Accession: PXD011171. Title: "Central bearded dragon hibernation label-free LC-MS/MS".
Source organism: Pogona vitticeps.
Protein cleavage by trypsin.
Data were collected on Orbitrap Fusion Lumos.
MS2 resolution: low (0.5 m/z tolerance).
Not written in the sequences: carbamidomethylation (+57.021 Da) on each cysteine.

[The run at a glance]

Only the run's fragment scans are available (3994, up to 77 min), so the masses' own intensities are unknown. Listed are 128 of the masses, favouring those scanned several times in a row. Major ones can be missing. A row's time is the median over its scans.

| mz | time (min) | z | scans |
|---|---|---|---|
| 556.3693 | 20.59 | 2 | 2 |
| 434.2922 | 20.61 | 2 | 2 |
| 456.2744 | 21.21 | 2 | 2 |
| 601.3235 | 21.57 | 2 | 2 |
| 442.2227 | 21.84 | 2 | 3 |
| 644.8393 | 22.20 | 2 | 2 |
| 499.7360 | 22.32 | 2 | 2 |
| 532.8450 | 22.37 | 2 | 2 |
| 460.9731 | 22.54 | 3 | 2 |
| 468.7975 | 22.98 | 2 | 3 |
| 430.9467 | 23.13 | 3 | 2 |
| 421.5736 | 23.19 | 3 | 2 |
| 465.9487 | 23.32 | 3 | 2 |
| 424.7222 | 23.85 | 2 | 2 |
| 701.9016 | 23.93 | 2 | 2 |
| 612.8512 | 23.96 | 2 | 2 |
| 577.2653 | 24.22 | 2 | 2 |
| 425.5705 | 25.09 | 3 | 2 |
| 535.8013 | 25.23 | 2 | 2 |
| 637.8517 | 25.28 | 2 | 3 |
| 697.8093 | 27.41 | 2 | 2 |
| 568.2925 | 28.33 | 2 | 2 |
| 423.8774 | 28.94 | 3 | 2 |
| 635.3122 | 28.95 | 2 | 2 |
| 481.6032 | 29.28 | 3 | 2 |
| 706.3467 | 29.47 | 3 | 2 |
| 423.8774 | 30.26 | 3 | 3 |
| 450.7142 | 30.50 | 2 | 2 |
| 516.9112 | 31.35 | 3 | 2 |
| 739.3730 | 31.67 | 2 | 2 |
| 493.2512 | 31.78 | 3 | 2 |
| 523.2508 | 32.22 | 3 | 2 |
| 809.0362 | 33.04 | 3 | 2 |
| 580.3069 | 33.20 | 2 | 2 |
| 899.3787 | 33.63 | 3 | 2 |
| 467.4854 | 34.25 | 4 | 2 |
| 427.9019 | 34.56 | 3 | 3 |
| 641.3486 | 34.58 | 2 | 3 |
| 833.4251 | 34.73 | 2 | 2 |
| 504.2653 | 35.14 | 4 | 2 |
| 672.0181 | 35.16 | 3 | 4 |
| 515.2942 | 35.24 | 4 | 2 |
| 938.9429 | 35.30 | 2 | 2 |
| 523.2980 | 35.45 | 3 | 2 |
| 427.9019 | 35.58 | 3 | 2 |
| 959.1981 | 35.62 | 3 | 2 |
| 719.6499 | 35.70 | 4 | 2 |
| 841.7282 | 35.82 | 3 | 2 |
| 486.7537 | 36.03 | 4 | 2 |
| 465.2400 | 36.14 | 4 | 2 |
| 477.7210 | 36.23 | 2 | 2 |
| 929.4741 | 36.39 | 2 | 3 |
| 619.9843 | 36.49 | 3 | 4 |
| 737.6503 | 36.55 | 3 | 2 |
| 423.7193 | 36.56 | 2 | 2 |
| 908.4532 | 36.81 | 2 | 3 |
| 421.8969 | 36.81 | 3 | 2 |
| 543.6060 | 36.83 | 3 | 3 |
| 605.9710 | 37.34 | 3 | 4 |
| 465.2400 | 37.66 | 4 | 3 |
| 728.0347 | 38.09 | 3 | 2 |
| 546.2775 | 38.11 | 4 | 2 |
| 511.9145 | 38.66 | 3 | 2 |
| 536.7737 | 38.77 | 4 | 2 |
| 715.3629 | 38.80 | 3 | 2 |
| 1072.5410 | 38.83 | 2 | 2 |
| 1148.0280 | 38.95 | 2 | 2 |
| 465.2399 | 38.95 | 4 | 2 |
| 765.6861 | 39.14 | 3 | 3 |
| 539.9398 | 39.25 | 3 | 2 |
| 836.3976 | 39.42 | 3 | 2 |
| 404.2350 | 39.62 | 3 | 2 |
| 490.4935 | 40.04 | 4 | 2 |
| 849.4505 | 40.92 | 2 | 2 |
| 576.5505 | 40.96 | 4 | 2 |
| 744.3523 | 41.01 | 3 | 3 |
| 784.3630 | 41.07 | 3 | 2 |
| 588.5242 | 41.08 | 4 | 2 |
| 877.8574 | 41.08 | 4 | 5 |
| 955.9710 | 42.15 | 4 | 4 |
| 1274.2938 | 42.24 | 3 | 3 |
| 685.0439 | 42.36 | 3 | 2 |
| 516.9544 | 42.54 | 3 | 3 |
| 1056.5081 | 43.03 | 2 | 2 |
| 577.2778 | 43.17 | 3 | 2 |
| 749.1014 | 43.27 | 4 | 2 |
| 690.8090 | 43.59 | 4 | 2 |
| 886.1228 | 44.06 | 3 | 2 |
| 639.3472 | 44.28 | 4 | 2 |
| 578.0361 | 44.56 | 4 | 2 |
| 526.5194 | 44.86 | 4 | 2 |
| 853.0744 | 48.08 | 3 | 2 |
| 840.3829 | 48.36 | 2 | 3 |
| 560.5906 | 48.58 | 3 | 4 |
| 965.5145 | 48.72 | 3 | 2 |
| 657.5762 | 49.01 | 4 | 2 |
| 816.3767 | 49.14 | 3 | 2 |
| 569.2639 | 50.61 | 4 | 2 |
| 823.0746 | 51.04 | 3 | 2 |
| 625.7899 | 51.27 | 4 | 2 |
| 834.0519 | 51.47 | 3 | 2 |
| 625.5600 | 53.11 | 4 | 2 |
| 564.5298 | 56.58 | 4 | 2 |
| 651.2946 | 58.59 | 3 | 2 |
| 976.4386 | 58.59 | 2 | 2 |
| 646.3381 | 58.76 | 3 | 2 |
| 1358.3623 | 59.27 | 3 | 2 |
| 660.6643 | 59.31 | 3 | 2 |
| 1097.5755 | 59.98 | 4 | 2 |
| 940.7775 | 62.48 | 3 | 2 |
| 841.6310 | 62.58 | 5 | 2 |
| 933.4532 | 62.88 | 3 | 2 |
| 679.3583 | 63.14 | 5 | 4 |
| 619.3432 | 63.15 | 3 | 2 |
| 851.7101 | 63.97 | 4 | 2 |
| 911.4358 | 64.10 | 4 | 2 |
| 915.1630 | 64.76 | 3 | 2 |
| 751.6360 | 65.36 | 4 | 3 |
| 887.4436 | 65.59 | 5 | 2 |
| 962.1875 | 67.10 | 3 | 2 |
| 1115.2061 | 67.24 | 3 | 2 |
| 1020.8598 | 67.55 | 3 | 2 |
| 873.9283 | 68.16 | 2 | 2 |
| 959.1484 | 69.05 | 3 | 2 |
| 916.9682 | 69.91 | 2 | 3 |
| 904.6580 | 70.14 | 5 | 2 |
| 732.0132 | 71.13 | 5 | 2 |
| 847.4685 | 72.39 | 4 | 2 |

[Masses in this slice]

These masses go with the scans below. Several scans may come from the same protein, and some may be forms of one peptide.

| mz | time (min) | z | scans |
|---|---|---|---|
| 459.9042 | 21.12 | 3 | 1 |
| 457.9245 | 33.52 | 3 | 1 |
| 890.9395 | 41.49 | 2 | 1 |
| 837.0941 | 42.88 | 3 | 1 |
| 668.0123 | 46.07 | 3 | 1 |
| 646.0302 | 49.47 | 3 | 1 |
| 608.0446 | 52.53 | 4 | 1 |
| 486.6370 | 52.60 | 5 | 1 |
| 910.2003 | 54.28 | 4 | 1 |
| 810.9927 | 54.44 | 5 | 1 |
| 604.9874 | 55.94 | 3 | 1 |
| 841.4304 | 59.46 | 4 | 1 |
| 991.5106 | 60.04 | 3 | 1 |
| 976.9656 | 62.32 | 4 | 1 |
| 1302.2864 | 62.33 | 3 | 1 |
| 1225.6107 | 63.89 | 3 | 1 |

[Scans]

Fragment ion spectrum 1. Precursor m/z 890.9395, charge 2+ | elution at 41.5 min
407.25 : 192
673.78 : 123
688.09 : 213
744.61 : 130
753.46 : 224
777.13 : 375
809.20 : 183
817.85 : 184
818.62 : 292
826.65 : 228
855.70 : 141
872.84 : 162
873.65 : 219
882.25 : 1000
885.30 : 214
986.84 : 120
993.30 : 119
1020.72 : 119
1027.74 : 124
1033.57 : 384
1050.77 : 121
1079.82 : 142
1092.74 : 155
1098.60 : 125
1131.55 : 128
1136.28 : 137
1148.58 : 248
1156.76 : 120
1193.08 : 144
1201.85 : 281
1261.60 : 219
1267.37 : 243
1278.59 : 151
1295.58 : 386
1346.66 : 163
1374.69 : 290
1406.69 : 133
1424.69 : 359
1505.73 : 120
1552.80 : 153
Labelled peaks:
  407.25 y3
  688.09 b11(2+)
  753.46 b12(2+)
  777.13 y12(2+)
  826.65 y13(2+)
  882.25 prec-H2O(2+)
  1033.57 y8
  1098.60 b9
  1131.55 y9-NH3
  1148.58 y9
  1261.60 b10
  1278.59 y10-NH3
  1295.58 y10
  1346.66 a11
  1374.69 b11
  1406.69 y11-H2O
  1424.69 y11
  1505.73 b12
  1552.80 y12
Peptide: EVKEFDGRHYIMEK 99%

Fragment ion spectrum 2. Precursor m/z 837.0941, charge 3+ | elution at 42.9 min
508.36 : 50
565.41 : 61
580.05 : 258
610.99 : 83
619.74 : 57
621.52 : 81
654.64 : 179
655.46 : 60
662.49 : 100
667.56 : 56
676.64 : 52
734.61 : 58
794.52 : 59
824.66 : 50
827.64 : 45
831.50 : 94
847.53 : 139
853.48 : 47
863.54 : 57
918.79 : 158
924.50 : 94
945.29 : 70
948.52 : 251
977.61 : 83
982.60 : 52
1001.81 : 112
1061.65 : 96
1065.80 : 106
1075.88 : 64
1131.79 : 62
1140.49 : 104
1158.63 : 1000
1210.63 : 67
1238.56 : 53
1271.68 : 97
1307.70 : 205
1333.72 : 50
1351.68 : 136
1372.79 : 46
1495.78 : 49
Labelled peaks:
  508.36 b5
  580.05 y10(2+)
  610.99 b11-H2O(2+) or b17-H2O(3+)
  619.74 b11(2+)
  621.52 b6
  662.49 y5
  667.56 b12-H2O(2+)
  676.64 b12(2+)
  734.61 b7
  831.50 prec-H2O(3+)
  847.53 y7
  863.54 b8
  924.50 b17(2+)
  945.29 y16(2+)
  948.52 y8
  977.61 b9
  1001.81 y17(2+)
  1061.65 y9
  1065.80 y18(2+)
  1158.63 y10
  1238.56 b11
  1271.68 y11
  1333.72 b12-H2O
  1351.68 b12
  1372.79 y12
Peptide: GNAHKILENCTLPITGKNCVNR 99%

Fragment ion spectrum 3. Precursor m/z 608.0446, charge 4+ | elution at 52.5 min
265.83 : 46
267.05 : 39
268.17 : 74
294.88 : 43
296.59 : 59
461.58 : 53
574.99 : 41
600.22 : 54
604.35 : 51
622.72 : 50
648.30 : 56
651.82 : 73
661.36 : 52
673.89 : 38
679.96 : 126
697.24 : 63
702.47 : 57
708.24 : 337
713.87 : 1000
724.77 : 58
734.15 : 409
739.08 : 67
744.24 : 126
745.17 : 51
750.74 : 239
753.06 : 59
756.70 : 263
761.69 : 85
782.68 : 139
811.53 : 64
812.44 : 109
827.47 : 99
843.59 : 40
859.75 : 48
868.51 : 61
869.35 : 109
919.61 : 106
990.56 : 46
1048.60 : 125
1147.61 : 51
Labelled peaks:
  648.30 y11(2+)
  782.68 y7
  811.53 y15(2+)
  859.75 y16-H2O(2+)
  868.51 y16(2+)
  919.61 y8
  1048.60 y9
  1147.61 y10
Peptide: YETGDKNGVGNFVEHMAFKGTK 90%

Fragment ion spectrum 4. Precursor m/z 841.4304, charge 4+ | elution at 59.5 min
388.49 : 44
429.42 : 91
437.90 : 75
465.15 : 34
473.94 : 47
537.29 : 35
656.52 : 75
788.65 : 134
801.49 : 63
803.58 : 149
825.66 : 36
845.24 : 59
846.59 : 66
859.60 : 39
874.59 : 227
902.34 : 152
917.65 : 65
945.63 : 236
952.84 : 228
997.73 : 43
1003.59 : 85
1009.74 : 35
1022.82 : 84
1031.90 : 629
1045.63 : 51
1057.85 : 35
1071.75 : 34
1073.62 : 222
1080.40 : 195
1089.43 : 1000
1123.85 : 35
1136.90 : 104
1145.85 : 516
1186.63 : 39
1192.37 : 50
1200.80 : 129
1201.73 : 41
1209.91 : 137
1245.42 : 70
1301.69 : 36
Labelled peaks:
  437.90 b8(2+)
  656.52 b6
  788.65 y13(2+)
  803.58 b7
  845.24 y14(2+)
  846.59 a8
  859.60 y7
  874.59 b8
  902.34 y15(2+)
  917.65 a9
  945.63 b9
  952.84 y16(2+)
  997.73 y8-H2O
  1022.82 y18-H2O(2+)
  1031.90 y18(2+)
  1045.63 a10
  1073.62 b10
  1089.43 y19(2+)
  1145.85 y20(2+)
  1186.63 b11
  1200.80 y21-H2O(2+)
  1209.91 y21(2+)
  1245.42 y22(2+)
  1301.69 b12
Peptide: NTVRNAFAAQLDGTTNICETIGRHILTYGR 99%

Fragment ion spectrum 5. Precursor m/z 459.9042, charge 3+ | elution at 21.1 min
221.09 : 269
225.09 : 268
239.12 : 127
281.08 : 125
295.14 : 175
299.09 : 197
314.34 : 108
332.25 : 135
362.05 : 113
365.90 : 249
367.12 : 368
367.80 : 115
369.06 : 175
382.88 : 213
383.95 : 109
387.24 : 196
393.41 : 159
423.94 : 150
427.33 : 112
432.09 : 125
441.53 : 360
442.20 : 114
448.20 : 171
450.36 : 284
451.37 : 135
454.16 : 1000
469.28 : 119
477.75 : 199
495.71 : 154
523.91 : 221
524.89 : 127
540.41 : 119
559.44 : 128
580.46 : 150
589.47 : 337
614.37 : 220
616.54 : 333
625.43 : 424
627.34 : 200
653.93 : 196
Labelled peaks:
  314.34 y7(2+)
  332.25 y4
  382.88 y8(2+)
  454.16 prec-H2O(3+)
  469.28 y5
  523.91 b9(2+)
  540.41 y6
  559.44 b10(2+)
  589.47 y11(2+)
  614.37 b5
  616.54 b12(2+)
  627.34 y7
  653.93 y12(2+)
Peptide: AEERKHSAHAGGK 99%

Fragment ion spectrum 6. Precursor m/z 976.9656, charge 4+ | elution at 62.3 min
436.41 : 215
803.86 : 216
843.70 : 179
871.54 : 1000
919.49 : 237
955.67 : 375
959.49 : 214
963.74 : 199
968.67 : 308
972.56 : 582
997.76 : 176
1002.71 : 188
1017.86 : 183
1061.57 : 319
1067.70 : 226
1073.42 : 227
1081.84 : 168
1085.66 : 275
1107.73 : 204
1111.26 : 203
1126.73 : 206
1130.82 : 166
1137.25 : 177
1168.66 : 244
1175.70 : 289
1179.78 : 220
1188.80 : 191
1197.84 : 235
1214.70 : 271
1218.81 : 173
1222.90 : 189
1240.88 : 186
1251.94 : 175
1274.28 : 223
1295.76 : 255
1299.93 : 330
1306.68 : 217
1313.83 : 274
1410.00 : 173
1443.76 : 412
Labelled peaks:
  436.41 y8(2+)
  871.54 y8
  972.56 y9
  1002.71 b17(2+)
  1061.57 y27(3+)
  1067.70 y10-H2O
  1085.66 y10
  1111.26 b19(2+)
  1175.70 b20(2+)
  1214.70 y11
  1295.76 y12-H2O
  1313.83 y12
  1443.76 b13
Peptide: MVSSYVGENAEFERQYLCGELEVELTPQGTLAER 90%

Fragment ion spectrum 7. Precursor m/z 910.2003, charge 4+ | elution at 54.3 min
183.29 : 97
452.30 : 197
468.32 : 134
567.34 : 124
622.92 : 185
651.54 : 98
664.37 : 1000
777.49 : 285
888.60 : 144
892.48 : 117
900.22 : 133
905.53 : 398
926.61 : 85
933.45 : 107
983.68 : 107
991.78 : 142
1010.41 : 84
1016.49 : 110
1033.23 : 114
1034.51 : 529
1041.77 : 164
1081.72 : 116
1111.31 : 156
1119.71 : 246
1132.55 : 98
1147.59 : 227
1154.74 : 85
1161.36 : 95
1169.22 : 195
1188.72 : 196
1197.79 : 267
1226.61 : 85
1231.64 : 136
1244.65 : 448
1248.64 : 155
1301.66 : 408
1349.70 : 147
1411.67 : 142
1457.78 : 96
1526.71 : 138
Labelled peaks:
  452.30 y3
  468.32 b4-NH3
  567.34 y4 or b5-NH3
  622.92 y10(2+)
  651.54 y11(2+)
  664.37 y5
  777.49 y6
  905.53 y7
  1016.49 y8-H2O
  1034.51 y8
  1041.77 b17(2+)
  1119.71 b19(2+)
  1132.55 b9-NH3
  1147.59 y9
  1169.22 b20(2+)
  1188.72 b21-H2O(2+)
  1197.79 b21(2+)
  1226.61 y10-H2O
  1231.64 b10-NH3
  1244.65 y10
  1248.64 b10
  1301.66 y11
  1411.67 b11
  1457.78 y13
  1526.71 b12
Peptide: QVQEVCNKYVYDKCPAVVGVGPIEQLPDYNR 99%

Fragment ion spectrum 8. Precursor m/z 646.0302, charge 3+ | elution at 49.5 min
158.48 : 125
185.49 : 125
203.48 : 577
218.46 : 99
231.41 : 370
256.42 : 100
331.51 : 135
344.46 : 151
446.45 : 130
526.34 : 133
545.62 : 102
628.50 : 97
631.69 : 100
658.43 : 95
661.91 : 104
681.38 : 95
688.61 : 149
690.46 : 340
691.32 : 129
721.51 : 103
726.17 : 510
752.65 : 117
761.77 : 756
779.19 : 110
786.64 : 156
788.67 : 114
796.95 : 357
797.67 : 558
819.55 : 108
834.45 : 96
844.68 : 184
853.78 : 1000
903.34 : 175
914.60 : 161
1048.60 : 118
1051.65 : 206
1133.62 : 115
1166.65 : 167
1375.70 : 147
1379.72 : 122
Labelled peaks:
  203.48 a2
  218.46 y2
  231.41 b2
  331.51 y3
  344.46 b3
  446.45 y4
  545.62 y5
  658.43 y6
  661.91 y12(2+)
  690.46 y13(2+)
  726.17 y14(2+)
  752.65 y15-H2O(2+) or b9-H2O
  761.77 y15(2+)
  786.64 y7
  796.95 y16(2+)
  844.68 y17-H2O(2+)
  853.78 y17(2+)
  903.34 y18(2+)
  914.60 y8
  1051.65 y9
  1166.65 y10
  1379.72 y13
Peptide: MVLAAAGGVDHKQLVDLAK 99%

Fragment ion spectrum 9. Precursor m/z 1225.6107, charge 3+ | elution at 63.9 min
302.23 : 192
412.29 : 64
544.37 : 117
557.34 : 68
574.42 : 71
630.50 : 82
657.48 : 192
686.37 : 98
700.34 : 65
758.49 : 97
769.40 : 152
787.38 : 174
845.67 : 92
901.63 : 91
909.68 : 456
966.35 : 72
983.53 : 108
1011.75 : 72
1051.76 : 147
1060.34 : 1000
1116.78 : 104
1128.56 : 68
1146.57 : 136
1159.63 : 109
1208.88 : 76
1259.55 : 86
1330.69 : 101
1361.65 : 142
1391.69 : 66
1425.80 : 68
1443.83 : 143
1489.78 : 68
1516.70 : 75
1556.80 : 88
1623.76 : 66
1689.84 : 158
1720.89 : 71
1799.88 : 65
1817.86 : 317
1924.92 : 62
Labelled peaks:
  302.23 y2
  412.29 y3-H2O
  557.34 b6
  630.50 y5 or b12(2+)
  686.37 b7
  758.49 y6
  769.40 b8-H2O
  787.38 b8
  983.53 b10
  1011.75 y19(2+)
  1060.34 y20(2+)
  1116.78 y21(2+)
  1128.56 b11-H2O
  1146.57 b11
  1208.88 y23(2+)
  1259.55 b12
  1330.69 b13
  1391.69 y12
  1425.80 b14-H2O
  1443.83 b14
  1556.80 b15
  1924.92 y18
Peptide: SPDEGAETPVYLALLPPGANGPHGQFVSDKTVQPW 90%

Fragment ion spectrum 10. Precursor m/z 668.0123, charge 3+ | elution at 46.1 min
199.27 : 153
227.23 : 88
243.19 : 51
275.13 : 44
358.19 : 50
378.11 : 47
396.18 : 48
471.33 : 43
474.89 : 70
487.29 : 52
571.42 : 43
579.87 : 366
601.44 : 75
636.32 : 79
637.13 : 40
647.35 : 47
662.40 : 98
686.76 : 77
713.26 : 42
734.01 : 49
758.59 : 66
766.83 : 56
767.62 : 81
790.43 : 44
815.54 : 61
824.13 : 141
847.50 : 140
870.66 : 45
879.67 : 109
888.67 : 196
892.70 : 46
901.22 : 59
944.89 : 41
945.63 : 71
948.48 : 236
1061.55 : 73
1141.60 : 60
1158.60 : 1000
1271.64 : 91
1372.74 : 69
Against scan 2, the neutral mass is about 507.25 Da lighter. The peaks in common include that scan's y7, y8, y9, y10, y10(2+), y11, y12 and y16(2+). Moved by the same mass: scan 2's b7 to 227.23 (b2 here).
Labelled peaks:
  199.27 a2
  227.23 b2
  471.33 b8(2+)
  474.89 y8(2+)
  579.87 y10(2+)
  636.32 y11(2+)
  686.76 y12(2+)
  713.26 b6-H2O
  766.83 y13(2+)
  790.43 y6
  824.13 y14(2+)
  847.50 y7
  879.67 y15-H2O(2+)
  888.67 y15(2+)
  944.89 y16(2+)
  948.48 y8
  1061.55 y9
  1141.60 y10-NH3
  1158.60 y10
  1271.64 y11
  1372.74 y12
Peptide: ILENCTLPITGKNCVNR 99%

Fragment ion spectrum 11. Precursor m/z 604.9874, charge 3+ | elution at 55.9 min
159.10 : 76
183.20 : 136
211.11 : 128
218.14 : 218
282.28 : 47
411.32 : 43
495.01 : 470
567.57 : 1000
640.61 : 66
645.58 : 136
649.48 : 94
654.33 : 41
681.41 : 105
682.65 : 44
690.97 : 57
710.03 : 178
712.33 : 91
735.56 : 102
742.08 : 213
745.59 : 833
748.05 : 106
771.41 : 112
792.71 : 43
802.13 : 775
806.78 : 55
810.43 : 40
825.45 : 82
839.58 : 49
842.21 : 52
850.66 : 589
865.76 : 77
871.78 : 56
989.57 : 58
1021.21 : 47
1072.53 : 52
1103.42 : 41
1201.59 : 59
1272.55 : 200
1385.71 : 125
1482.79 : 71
Labelled peaks:
  159.10 immonium W
  183.20 a2
  211.11 b2
  218.14 y2
  495.01 y9(2+)
  567.57 y15(3+)
  645.58 y11(2+)
  710.03 y12(2+)
  745.59 y13(2+)
  802.13 y14(2+)
  825.45 b7
  850.66 y15(2+)
  1103.42 y10
  1272.55 y11-NH3
Peptide: IPLAEWDARISEVDAK 99%

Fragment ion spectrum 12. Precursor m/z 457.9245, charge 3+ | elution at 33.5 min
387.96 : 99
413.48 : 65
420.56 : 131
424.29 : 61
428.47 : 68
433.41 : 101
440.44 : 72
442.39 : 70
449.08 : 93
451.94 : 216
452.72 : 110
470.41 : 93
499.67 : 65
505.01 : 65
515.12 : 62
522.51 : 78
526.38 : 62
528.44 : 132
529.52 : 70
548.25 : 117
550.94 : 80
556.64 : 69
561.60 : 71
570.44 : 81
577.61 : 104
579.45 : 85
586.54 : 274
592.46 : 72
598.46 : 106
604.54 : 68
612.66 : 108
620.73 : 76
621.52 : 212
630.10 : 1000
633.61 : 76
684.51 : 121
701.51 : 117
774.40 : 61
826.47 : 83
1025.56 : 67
Labelled peaks:
  387.96 y7(2+)
  420.56 y11(3+)
  433.41 y4
  442.39 a4
  470.41 b4 or b8(2+)
  548.25 y5
  577.61 y10-H2O(2+)
  586.54 y10(2+)
  598.46 b5
  604.54 b11-H2O(2+)
  630.10 y11(2+)
  774.40 y7
Peptide: LSLRKPEDAQSK 99%

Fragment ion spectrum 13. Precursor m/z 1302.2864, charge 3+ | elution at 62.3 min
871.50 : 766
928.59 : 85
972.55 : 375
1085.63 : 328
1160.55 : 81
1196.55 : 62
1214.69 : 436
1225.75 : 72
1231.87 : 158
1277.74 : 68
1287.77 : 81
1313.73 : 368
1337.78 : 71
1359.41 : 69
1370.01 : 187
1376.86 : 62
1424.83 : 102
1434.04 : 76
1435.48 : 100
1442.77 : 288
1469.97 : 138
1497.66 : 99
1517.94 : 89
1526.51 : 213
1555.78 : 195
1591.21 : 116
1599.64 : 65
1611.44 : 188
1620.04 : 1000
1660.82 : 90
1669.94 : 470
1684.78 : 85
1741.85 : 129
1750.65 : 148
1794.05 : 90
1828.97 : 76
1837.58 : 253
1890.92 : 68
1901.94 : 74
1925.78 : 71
The same neutral mass as scan 6, in a different charge state and at about the same time. The peaks in common include scan 6's y8, y9, y10, y11 and y12.
Labelled peaks:
  871.50 y8
  972.55 y9
  1085.63 y10
  1214.69 y11
  1225.75 y32(3+)
  1231.87 y21(2+)
  1287.77 b22-H2O(2+) or y22-NH3(2+)
  1313.73 y12
  1370.01 y23(2+)
  1424.83 y13-H2O
  1434.04 y24(2+)
  1442.77 y13
  1469.97 y25(2+)
  1517.94 b26(2+) or y26-H2O(2+)
  1526.51 y26(2+)
  1555.78 y14
  1591.21 y27(2+)
  1599.64 b14
  1620.04 y28(2+)
  1684.78 y15
  1741.85 y16
  1750.65 y30(2+)
  1828.97 y32-H2O(2+)
  1890.92 b16
  1901.94 y17
Peptide: MVSSYVGENAEFERQYLCGELEVELTPQGTLAER 99%

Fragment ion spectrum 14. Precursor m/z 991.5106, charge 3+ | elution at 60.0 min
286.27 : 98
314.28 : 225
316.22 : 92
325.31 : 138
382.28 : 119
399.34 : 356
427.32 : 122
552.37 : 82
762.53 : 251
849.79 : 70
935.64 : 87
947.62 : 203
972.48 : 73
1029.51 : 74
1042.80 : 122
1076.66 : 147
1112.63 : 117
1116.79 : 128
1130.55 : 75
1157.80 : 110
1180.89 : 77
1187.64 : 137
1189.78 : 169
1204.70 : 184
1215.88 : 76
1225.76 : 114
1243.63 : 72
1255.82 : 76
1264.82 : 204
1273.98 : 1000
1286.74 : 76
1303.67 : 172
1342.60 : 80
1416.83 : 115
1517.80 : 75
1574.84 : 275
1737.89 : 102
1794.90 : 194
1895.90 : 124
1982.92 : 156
Labelled peaks:
  286.27 a5
  314.28 b5
  399.34 a6
  427.32 b6
  552.37 y4
  762.53 y6
  849.79 y24(3+)
  947.62 y9
  972.48 b11-H2O
  1042.80 y20(2+)
  1076.66 y10
  1180.89 y22-H2O(2+)
  1187.64 y11-NH3
  1189.78 y22(2+)
  1204.70 y11
  1264.82 y24-H2O(2+)
  1273.98 y24(2+)
  1286.74 y12-NH3
  1303.67 y12
  1416.83 y13
  1517.80 y14
  1574.84 y15
  1737.89 y16
  1794.90 y17
  1895.90 y18
  1982.92 y19
Peptide: AGGAGIPAFFTSTGYGTLVQEGGAPIKYNK 99%

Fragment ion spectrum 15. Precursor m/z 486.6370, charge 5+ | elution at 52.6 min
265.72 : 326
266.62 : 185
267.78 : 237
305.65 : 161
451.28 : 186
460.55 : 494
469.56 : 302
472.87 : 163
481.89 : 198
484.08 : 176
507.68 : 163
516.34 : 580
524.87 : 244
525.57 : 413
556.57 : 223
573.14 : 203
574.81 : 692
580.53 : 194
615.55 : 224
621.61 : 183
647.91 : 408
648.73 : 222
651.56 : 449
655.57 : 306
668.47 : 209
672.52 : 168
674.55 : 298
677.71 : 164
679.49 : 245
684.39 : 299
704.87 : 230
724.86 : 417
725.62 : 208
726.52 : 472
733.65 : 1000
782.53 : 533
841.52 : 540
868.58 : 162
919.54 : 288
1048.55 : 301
The same neutral mass as scan 3, at another charge and at about the same time. Recurring here: scan 3's y7, y8, y9, y11(2+) and y16(2+).
Labelled peaks:
  451.28 b4
  460.55 y8(2+)
  524.87 y9(2+)
  580.53 y5
  647.91 y11(2+)
  651.56 y6
  679.49 y19(3+)
  704.87 y12(2+)
  733.65 y13(2+)
  782.53 y7
  868.58 y16(2+)
  919.54 y8
  1048.55 y9
Peptide: YETGDKNGVGNFVEHMAFKGTK 99%

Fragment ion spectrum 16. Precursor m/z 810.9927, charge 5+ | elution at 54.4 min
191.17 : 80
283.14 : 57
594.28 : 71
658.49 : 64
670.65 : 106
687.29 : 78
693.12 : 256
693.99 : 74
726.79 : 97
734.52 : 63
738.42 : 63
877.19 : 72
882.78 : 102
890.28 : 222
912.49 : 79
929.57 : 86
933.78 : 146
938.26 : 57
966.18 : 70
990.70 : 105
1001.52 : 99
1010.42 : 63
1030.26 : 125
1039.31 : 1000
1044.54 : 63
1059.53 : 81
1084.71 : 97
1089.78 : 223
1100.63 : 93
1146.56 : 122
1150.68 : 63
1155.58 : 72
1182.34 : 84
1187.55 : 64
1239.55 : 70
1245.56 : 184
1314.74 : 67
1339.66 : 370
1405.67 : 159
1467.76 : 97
Labelled peaks:
  191.17 a2
  670.65 y12(2+)
  693.12 y19(3+)
  726.79 y20(3+)
  734.52 y13(2+)
  882.78 y24(3+)
  890.28 y16(2+)
  912.49 y8-NH3
  929.57 y8
  933.78 y17(2+)
  966.18 b26(3+)
  990.70 y18(2+)
  1030.26 y19-H2O(2+)
  1039.31 y19(2+)
  1084.71 b19-H2O(2+)
  1089.78 y20(2+)
  1146.56 b10
  1155.58 y10
  1182.34 y21(2+)
  1239.55 y22(2+)
  1245.56 b11
  1314.74 y24-H2O(2+)
  1339.66 y12
  1405.67 b12
  1467.76 y13
Peptide: AFQFVETHGEVCPANWTPNSPTIKPSPEGSKEYFAK 90%

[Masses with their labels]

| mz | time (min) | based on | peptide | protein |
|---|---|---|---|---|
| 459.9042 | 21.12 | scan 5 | AEERKHSAHAGGK | NUMA1 |
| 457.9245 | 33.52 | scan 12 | LSLRKPEDAQSK | OXCT1 |
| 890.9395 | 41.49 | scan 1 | EVKEFDGRHYIMEK | OXCT1 |
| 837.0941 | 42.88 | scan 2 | GNAHKILENCTLPITGKNCVNR | OXCT1 |
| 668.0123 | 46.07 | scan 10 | ILENCTLPITGKNCVNR | OXCT1 |
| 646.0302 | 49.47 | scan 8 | MVLAAAGGVDHKQLVDLAK | UQCRC1 |
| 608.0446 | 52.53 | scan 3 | YETGDKNGVGNFVEHMAFKGTK | UQCRC1 |
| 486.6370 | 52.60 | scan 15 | YETGDKNGVGNFVEHMAFKGTK | UQCRC1 |
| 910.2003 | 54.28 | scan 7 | QVQEVCNKYVYDKCPAVVGVGPIEQLPDYNR | UQCRC1 |
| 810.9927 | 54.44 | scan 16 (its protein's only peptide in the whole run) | AFQFVETHGEVCPANWTPNSPTIKPSPEGSKEYFAK | PRDX3 (rests on one peptide) |
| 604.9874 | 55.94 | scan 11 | IPLAEWDARISEVDAK | UQCRC1 |
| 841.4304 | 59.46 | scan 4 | NTVRNAFAAQLDGTTNICETIGRHILTYGR | UQCRC1 |
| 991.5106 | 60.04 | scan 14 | AGGAGIPAFFTSTGYGTLVQEGGAPIKYNK | OXCT1 |
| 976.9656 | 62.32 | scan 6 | MVSSYVGENAEFERQYLCGELEVELTPQGTLAER | OXCT1 |
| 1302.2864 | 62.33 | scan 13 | MVSSYVGENAEFERQYLCGELEVELTPQGTLAER | OXCT1 |
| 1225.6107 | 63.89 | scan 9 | SPDEGAETPVYLALLPPGANGPHGQFVSDKTVQPW | carbonyl reductase (NADPH) (A0A6J0T904) |

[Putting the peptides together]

- Scans 1, 2, 6, 10, 12, 13 and 14: 6 peptides of Succinyl-CoA:3-ketoacid-coenzyme A transferase (OXCT1, A0A6J0SSC6). These scans cover residues 123-156, 159-188, 200-213, 294-305 and 459-480 of its 532 residues.
- Scans 3, 4, 7, 8, 11 and 15: 5 peptides of Cytochrome b-c1 complex subunit 1, mitochondrial (UQCRC1, A0A6J0TZD8). These scans cover residues 83-104, 231-249, 394-423 and 425-471 of its 481 residues.